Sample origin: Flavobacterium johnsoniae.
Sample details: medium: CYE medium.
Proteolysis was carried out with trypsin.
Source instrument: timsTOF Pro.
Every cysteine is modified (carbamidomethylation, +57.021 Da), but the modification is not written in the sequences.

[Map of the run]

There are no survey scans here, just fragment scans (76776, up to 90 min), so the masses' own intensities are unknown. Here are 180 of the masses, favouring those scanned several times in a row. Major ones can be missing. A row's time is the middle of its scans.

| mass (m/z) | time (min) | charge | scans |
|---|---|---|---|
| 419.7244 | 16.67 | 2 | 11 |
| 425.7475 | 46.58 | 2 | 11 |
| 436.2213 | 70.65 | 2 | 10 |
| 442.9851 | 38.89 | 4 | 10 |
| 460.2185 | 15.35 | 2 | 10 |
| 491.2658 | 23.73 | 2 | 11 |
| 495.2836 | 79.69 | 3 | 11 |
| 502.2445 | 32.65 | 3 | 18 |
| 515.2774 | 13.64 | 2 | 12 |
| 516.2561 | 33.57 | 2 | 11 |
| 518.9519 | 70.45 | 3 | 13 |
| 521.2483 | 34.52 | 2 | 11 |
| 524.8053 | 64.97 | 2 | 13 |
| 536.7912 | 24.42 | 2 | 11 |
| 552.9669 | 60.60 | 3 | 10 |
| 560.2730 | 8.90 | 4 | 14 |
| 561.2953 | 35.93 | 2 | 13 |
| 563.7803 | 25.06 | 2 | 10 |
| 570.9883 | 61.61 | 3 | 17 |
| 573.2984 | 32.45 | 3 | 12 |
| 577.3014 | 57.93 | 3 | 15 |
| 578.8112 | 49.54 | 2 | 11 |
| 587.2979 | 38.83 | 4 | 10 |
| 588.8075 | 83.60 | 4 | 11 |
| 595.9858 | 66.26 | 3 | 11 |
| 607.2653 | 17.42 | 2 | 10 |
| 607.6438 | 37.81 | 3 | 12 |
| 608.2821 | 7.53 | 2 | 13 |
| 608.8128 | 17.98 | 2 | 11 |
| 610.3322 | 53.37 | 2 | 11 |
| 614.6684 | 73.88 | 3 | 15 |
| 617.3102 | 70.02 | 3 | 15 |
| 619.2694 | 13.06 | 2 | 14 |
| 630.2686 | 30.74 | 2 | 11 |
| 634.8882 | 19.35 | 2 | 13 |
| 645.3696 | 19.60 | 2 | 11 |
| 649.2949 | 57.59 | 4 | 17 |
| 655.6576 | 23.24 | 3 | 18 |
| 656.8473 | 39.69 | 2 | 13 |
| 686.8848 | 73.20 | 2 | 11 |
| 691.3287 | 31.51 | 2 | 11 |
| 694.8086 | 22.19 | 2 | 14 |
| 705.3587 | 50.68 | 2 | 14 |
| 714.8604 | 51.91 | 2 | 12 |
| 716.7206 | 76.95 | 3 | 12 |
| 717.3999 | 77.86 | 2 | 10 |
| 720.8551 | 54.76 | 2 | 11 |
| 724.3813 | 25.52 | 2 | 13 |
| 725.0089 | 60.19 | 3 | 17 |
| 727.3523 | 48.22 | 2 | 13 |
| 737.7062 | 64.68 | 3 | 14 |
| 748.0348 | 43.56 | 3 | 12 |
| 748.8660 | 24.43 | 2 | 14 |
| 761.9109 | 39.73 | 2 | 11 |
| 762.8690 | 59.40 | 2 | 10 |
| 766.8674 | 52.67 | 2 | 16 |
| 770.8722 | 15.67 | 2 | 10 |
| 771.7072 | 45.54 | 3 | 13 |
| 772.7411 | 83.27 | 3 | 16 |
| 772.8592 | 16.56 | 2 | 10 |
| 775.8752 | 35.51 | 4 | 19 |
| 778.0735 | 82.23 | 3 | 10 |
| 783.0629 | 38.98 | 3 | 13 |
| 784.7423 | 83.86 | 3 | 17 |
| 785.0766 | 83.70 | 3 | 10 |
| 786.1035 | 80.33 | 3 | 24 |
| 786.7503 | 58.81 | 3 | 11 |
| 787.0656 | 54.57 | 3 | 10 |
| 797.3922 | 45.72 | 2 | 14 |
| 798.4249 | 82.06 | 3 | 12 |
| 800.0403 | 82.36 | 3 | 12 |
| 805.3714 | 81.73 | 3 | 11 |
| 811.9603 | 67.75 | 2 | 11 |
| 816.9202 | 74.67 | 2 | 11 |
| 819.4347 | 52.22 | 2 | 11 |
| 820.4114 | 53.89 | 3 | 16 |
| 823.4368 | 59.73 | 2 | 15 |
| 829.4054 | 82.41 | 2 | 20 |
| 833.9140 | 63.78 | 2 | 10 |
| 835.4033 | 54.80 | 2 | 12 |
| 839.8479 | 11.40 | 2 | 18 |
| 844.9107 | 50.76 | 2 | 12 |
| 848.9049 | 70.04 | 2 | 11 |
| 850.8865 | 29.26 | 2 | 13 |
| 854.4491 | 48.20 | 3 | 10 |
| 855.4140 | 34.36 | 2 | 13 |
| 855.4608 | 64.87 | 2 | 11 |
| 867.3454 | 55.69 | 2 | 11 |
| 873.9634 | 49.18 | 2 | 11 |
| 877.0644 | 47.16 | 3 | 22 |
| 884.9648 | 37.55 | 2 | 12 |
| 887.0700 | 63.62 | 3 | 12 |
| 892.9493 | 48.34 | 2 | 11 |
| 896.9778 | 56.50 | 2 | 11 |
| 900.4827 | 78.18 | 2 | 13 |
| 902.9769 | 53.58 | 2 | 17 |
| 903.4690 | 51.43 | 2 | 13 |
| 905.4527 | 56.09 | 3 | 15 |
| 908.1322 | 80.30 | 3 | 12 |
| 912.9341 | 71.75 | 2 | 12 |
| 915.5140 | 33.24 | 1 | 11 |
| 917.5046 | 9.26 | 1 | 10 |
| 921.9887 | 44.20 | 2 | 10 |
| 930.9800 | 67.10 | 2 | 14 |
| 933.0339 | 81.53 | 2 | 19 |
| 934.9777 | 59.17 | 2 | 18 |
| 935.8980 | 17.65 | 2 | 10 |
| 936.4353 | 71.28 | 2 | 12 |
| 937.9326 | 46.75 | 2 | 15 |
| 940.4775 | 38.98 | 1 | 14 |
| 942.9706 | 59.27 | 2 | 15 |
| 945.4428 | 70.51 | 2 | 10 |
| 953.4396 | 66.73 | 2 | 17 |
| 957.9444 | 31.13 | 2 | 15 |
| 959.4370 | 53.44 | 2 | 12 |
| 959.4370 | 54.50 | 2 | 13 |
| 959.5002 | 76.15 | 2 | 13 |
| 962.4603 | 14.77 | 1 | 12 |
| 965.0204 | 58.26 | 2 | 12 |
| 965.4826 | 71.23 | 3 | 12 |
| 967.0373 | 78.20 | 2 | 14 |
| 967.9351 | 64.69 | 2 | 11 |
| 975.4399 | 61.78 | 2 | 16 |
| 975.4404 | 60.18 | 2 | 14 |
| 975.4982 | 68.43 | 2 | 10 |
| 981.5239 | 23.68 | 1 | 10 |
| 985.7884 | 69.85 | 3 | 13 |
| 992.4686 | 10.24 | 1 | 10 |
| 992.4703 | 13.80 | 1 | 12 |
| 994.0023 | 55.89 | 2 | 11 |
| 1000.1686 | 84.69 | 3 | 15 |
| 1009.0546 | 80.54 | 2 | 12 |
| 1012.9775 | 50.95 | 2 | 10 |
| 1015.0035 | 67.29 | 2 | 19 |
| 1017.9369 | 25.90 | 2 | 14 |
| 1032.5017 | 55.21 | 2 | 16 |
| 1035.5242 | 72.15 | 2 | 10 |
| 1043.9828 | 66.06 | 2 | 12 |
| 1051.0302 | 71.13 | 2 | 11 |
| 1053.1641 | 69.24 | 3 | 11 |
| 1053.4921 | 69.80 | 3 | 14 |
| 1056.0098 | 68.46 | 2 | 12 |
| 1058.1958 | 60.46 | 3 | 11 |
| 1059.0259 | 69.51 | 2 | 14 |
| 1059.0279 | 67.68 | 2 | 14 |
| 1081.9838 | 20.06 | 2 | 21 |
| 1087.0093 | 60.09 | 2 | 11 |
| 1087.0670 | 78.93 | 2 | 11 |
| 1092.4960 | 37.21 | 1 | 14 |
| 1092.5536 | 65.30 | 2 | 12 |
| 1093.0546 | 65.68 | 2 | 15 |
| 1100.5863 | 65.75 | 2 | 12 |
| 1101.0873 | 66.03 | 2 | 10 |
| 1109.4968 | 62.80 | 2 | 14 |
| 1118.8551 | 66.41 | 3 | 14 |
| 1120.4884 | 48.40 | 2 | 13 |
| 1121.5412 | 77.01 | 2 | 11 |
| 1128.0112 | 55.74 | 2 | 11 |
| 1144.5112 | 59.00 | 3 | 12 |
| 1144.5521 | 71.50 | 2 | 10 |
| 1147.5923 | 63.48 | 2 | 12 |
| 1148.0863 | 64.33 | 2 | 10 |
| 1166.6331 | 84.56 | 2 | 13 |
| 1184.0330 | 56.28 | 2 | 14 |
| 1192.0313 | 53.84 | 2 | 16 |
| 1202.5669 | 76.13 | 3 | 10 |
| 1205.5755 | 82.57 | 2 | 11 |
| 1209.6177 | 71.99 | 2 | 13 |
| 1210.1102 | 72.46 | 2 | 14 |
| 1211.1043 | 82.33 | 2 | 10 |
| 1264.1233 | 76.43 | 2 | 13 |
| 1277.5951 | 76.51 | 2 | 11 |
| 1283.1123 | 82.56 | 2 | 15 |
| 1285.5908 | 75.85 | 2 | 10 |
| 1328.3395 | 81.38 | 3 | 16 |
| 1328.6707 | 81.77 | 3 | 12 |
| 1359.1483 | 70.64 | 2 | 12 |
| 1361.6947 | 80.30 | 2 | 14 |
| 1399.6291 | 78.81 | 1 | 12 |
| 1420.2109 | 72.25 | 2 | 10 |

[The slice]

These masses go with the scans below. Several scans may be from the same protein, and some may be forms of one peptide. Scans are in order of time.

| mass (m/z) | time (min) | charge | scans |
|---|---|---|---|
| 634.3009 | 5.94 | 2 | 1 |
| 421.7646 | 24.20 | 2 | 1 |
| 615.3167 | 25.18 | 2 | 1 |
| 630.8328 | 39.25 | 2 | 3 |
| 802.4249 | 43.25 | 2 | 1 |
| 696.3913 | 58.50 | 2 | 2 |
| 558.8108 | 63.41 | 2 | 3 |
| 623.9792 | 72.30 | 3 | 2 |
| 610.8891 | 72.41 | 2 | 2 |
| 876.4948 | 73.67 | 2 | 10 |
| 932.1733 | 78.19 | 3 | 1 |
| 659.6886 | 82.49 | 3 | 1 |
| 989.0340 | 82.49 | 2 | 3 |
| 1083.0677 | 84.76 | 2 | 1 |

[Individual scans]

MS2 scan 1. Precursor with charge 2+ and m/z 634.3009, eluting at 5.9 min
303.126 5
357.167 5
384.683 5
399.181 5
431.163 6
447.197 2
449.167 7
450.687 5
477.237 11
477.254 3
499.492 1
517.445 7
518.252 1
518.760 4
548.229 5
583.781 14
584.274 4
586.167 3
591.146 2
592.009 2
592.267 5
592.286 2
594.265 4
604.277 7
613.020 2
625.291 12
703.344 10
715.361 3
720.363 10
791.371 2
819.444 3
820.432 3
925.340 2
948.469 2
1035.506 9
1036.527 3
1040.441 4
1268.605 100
Match: TMSEVKDTSNR
Certainty: very high
Assigned peaks:
mz,ion
303.13,internal TSN
431.16,b4-H2O
449.17,b4
477.24,y4
518.25,y9²⁺
548.23,b5
583.78,y10²⁺
592.27,y5
625.29,parent-H2O²⁺
703.34,y6-NH3
720.36,y6
791.37,b7
819.44,y7
948.47,y8
1035.51,y9

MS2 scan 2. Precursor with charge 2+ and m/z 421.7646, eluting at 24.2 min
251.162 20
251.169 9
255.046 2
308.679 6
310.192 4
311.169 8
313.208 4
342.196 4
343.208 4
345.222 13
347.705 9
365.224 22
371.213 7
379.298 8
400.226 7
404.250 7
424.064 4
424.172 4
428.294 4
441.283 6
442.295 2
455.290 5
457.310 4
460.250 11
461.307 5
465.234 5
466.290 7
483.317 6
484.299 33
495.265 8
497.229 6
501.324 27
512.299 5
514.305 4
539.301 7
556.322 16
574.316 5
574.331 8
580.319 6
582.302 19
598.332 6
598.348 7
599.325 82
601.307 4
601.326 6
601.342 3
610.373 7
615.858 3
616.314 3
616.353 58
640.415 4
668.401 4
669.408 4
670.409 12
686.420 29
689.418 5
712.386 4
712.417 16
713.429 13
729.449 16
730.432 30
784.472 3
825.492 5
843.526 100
Match: LIDLGRR
Certainty: very high
Assigned peaks:
mz,ion
251.17,y4²⁺
308.68,y5²⁺
313.21,y2-H2O
342.20,b3
365.22,y6²⁺
371.21,y3-NH3
455.29,b4
483.32,y4-H2O
484.30,y4-NH3
501.32,y4
512.30,b5
598.35,y5-H2O
599.33,y5-NH3
616.35,y5
640.42,a6
668.40,b6
712.42,y6-NH3
729.45,y6

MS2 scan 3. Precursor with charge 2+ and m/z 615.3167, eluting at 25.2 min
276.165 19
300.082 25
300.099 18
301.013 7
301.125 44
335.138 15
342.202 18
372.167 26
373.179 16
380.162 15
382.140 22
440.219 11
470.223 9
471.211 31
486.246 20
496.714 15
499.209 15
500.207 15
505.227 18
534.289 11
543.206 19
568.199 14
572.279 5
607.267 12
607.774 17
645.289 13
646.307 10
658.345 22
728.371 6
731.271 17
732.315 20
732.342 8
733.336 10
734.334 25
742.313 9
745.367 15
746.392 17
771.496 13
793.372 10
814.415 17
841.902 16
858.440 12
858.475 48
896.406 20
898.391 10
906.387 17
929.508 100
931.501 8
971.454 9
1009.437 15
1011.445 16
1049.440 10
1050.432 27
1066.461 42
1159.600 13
Match: YHAISPGIDTR
Certainty: high
Assigned peaks:
mz,ion
276.17,y2
301.13,b2
372.17,b3
373.18,y3-H2O
572.28,b5
658.35,y6
728.37,y7-NH3
745.37,y7
858.48,y8
929.51,y9

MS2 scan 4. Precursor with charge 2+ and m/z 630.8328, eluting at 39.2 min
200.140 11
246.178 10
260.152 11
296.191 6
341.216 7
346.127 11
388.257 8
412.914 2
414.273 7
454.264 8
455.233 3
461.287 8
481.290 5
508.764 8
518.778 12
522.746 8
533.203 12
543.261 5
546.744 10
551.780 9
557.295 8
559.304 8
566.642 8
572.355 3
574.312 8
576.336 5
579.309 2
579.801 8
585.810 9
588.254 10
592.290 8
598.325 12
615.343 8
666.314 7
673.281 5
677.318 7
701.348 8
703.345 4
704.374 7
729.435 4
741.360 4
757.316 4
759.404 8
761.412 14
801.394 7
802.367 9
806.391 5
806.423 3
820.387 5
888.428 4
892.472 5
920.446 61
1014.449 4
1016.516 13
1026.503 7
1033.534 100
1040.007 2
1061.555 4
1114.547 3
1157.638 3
Match: NILTDENKWK
Certainty: very high
Assigned peaks:
mz,ion
200.14,a2
341.22,b3
346.13,internal TDE
461.29,y3
508.76,y8-NH3²⁺
557.30,b5
704.37,y5
801.39,y6-H2O
802.37,y6-NH3
920.45,y7
1016.52,y8-NH3
1033.53,y8
1114.55,b9

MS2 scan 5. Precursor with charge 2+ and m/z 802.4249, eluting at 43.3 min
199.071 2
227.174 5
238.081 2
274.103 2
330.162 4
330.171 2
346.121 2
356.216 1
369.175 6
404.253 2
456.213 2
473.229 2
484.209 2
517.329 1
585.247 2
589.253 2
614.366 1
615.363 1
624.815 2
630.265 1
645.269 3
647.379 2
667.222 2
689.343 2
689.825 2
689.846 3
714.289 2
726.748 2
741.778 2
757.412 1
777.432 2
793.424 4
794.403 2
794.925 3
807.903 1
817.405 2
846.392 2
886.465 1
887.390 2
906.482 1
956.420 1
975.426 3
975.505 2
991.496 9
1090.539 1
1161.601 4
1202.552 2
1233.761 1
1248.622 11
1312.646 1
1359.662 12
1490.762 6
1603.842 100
Match: LLESGLSEEELEKK
Certainty: very high
Assigned peaks:
mz,ion
227.17,b2
274.10,internal ESG
346.12,internal SEE
356.22,b3
404.25,y3
517.33,y4
624.82,y11²⁺
689.34,y12²⁺
689.85,y12²⁺ isotope
757.41,y6-H2O
793.42,parent-H2O²⁺
886.47,y7-H2O
991.50,y8
1161.60,y10
1248.62,y11
1359.66,y12-H2O
1490.76,y13
1603.84,parent

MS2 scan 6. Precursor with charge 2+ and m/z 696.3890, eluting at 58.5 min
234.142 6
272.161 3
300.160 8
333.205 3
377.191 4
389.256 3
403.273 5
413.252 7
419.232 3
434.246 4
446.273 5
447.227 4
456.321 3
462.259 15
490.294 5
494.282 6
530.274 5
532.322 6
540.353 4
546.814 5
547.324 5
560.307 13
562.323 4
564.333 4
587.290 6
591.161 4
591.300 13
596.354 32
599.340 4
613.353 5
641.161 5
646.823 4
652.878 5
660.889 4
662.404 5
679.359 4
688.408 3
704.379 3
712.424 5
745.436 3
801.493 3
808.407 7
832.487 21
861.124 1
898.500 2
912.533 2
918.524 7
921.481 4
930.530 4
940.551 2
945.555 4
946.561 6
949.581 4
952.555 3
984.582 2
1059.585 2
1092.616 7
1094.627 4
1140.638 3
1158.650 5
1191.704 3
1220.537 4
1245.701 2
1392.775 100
Match: AEVFLKLEEVSK
Certainty: very high
Assigned peaks:
mz,ion
234.14,y2
272.16,a3
300.16,b3
389.26,internal FLK
419.23,a4
447.23,b4
462.26,y4
546.81,y9²⁺
560.31,b5
591.30,y5
596.35,y10²⁺
688.41,b6
704.38,y6
801.49,b7
832.49,y7
912.53,b8-H2O
930.53,b8
945.56,y8
1059.59,b9
1092.62,y9
1140.64,b10-H2O
1158.65,b10
1191.70,y10

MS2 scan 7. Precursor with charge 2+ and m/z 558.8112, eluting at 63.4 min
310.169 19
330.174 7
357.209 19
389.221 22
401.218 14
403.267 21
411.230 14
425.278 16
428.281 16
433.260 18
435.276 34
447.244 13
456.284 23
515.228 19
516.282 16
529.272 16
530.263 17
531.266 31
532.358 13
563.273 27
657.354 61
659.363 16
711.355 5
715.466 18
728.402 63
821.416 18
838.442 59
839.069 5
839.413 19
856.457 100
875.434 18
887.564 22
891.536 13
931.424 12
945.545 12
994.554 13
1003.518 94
Match: IFQAVFTYK
Certainty: very high
Assigned peaks:
mz,ion
389.22,b3
411.23,y3
657.35,y5
728.40,y6
838.44,y7-H2O
839.41,y7-NH3
856.46,y7
1003.52,y8

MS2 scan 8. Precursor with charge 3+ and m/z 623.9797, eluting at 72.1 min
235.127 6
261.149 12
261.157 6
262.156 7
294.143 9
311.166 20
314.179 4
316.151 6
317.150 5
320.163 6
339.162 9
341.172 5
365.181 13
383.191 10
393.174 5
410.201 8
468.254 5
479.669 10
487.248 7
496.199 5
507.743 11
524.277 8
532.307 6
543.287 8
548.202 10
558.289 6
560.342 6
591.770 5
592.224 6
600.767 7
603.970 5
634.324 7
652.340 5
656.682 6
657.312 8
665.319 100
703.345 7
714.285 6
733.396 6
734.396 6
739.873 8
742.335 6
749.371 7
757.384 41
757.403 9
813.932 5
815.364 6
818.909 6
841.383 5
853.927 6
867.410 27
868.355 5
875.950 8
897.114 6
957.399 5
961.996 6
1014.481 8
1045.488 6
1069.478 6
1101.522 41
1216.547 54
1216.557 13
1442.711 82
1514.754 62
Match: ENLALIDSFSEFKDNK
Certainty: very high
Assigned peaks:
mz,ion
261.16,y2
316.15,internal IDS
339.16,b3-H2O
410.20,b4-H2O
487.25,y4-NH3
507.74,y8²⁺
524.28,b5-NH3
634.32,y5-NH3
665.32,y11²⁺
757.38,y13²⁺
813.93,y14²⁺
867.41,y7
1014.48,y8
1101.52,y9
1216.55,y10
1442.71,y12

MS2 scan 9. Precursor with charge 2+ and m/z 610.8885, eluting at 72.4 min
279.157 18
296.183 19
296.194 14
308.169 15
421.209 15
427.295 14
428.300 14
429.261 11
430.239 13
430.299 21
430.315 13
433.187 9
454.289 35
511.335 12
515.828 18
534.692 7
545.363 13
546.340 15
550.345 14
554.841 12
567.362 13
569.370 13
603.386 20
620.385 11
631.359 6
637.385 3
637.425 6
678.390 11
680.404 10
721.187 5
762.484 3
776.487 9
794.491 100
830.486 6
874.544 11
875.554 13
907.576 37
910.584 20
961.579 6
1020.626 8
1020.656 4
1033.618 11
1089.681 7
Match: ISLINIHGLLK
Certainty: very high
Assigned peaks:
mz,ion
296.19,b3-H2O
427.30,b4
430.30,y4
454.29,y8²⁺
550.35,y5-NH3
567.36,y5
637.39,b6-NH3
794.49,y7
830.49,b8-H2O
907.58,y8
961.58,b9
1020.66,y9
1089.68,y10-H2O

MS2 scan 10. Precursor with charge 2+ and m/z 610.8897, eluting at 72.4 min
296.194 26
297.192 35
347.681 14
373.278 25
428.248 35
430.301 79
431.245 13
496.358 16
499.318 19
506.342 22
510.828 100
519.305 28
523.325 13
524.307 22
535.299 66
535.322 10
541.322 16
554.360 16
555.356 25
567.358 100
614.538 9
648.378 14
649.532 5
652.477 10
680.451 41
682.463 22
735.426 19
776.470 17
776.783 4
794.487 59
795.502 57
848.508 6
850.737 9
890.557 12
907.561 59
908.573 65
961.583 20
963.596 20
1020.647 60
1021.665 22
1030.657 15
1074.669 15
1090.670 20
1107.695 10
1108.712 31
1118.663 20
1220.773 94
The same precursor as scan 9 and at about the same time. Recurring here: scan 9's b9, y4, y5, y7, y8 and y9.
Match: ISLINIHGLLK
Certainty: very high
Assigned peaks:
mz,ion
296.19,b3-H2O
373.28,y3
428.25,internal SLIN
430.30,y4
510.83,y9²⁺
523.33,b5-H2O
524.31,b5-NH3
567.36,y5
680.45,y6
794.49,y7
848.51,b8
890.56,y8-NH3
907.56,y8
961.58,b9
1020.65,y9
1074.67,b10
1090.67,y10-NH3
1107.70,y10
1220.77,parent

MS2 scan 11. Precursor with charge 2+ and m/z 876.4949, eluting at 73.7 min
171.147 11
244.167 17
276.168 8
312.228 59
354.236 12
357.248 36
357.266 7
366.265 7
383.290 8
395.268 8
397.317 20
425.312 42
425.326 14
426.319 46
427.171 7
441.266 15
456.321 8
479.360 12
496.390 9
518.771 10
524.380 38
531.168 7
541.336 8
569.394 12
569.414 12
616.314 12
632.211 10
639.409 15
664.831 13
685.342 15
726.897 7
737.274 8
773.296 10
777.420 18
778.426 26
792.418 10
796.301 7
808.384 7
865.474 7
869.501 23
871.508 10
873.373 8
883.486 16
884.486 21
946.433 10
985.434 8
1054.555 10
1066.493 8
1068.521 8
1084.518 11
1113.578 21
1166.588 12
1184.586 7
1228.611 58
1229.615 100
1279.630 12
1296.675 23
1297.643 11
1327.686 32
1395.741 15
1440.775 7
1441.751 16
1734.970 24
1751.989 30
Match: VVILVDDEGNEIVLPK
Certainty: very high
Assigned peaks:
mz,ion
171.15,a2
244.17,y2
312.23,b3
357.25,y3
397.32,a4
425.31,b4
456.32,y4
496.39,a5
524.38,b5
569.39,y5
639.41,b6
777.42,y14²⁺
865.47,b8-H2O
869.50,y8
883.49,b8
1054.56,b10
1113.58,y10
1228.61,y11
1279.63,b12-NH3
1296.68,b12
1327.69,y12
1395.74,b13
1440.78,y13
1751.99,parent

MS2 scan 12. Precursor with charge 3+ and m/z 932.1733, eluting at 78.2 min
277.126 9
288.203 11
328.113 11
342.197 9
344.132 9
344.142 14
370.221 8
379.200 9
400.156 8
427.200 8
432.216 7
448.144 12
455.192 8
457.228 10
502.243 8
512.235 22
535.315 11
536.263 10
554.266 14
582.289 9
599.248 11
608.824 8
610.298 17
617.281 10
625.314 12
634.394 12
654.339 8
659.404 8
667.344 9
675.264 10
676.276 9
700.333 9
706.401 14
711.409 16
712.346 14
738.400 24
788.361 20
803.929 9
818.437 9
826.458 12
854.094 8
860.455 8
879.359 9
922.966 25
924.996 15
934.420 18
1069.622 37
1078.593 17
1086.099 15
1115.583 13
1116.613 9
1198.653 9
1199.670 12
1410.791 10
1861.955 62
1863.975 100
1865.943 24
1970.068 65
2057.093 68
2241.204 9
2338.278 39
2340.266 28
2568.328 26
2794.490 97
Match: LIDDPALSPEYAVPVEIVNDKLDIR
Certainty: high
Assigned peaks:
mz,ion
288.20,y2
328.11,internal DDP
342.20,b3
344.14,internal IDD
457.23,b4
536.26,b5-H2O
625.31,b6
738.40,b7
818.44,y22³⁺
1410.79,y12
1970.07,y17
2057.09,y18
2241.20,y20
2338.28,y21
2568.33,y23
2794.49,parent

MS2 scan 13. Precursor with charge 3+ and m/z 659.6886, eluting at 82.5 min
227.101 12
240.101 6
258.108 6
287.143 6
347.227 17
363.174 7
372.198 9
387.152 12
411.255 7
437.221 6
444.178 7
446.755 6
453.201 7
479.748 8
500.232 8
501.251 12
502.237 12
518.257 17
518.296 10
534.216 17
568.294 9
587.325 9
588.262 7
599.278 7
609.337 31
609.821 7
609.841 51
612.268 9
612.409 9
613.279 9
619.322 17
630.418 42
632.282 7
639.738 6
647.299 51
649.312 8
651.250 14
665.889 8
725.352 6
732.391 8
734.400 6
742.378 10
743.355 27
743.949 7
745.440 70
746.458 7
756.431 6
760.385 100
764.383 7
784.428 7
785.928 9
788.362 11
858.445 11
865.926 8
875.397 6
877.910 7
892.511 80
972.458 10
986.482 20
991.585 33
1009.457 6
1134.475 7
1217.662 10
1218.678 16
Match: LFEQEIPEVFDGLITVK
Certainty: very high
Assigned peaks:
mz,ion
227.10,internal PE
258.11,internal EQ
347.23,y3
372.20,b3-H2O
387.15,internal EQE
446.76,y8²⁺
500.23,internal EQEI
518.26,b4
534.22,internal FEQE
588.26,internal PEVFD
609.34,y11²⁺
612.41,y6-H2O
630.42,y6
647.30,b5
665.89,y12²⁺
732.39,a6
742.38,b6-H2O
743.36,b6-NH3
745.44,y7
760.39,b6
785.93,y14-NH3²⁺
892.51,y8
986.48,b8
991.59,y9
1217.66,y11

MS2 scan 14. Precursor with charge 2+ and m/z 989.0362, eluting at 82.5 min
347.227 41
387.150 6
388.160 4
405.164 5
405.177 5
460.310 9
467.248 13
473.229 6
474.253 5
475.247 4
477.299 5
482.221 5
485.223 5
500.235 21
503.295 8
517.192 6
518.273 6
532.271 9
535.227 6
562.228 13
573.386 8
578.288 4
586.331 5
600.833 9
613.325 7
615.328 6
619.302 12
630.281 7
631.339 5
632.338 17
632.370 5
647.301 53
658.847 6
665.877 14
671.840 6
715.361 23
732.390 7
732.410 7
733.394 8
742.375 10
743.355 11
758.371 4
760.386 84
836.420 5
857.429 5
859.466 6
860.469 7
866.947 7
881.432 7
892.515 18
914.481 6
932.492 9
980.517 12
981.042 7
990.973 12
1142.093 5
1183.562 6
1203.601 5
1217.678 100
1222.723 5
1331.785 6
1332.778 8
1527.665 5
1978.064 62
Same neutral mass as scan 13, in a different charge state and at about the same time. Shared peaks include that scan's b5, b6, y3, y8, y11 and y12²⁺.
Match: LFEQEIPEVFDGLITVK
Certainty: very high
Assigned peaks:
mz,ion
347.23,y3
387.15,internal EQE
405.18,internal FEQ
460.31,y4
500.24,internal EQEI
573.39,y5
600.83,y11-NH3²⁺
619.30,a5
630.28,b5-NH3
647.30,b5
665.88,y12²⁺
732.39,a6
742.38,b6-H2O
743.36,b6-NH3
760.39,b6
857.43,b7
892.52,y8
932.49,y16²⁺
980.52,parent-NH3²⁺
1217.68,y11

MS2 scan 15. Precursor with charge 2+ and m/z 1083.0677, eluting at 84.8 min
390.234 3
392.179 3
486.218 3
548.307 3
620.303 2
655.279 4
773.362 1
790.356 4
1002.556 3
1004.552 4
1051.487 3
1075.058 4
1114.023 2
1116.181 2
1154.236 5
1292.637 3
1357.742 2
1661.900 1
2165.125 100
Match: DYLIDSTLEILEQELDKK
Certainty: high
Assigned peaks:
mz,ion
390.23,y3
392.18,b3
620.30,b5
790.36,b7-H2O
1002.56,y8
1357.74,y11
2165.13,parent

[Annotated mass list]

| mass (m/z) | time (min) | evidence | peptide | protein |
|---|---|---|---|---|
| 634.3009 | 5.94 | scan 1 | TMSEVKDTSNR | Phosphoglycerol transferase MdoB (A0A1M6Y1X4) |
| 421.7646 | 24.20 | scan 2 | LIDLGRR | nusA |
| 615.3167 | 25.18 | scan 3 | YHAISPGIDTR | sucrose-phosphate synthase (A5FCT9) |
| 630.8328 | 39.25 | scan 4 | NILTDENKWK | sucrose-phosphate synthase (A5FCT9) |
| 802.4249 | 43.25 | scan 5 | LLESGLSEEELEKK | sucrose-phosphate synthase (A5FCT9) |
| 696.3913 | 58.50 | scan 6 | AEVFLKLEEVSK | nusA |
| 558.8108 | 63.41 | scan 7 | IFQAVFTYK | Phosphoglycerol transferase MdoB (A0A1M6Y1X4) |
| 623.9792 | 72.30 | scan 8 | ENLALIDSFSEFKDNK | nusA |
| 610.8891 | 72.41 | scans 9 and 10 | ISLINIHGLLK | sucrose-phosphate synthase (A5FCT9) |
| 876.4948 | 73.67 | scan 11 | VVILVDDEGNEIVLPK | nusA |
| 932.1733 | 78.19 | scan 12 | LIDDPALSPEYAVPVEIVNDKLDIR | sucrose-phosphate synthase (A5FCT9) |
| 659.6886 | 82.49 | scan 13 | LFEQEIPEVFDGLITVK | nusA |
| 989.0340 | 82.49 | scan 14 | LFEQEIPEVFDGLITVK | nusA |
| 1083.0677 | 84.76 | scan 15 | DYLIDSTLEILEQELDKK | Two component transcriptional regulator, LytTR family (A0A1M5JDD1) |

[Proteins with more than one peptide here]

- Scans 1 and 7: 2 peptides of Phosphoglycerol transferase MdoB (SAMN05444388_1256, A0A1M6Y1X4). These scans cover residues 164-172 and 619-629 of its 656 residues.
- Scans 2, 6, 8, 11, 13 and 14: 5 peptides of Transcription termination/antitermination protein NusA (nusA, A0A1M5G7I2). These scans cover residues 2-17, 102-108, 152-167, 211-227 and 308-319 of its 417 residues.
- Scans 3, 4, 5, 9, 10 and 12: 5 peptides of sucrose-phosphate synthase (Fjoh_3967, A5FCT9). These scans cover residues 10-20, 61-85, 162-175, 217-227 and 420-429 of its 729 residues.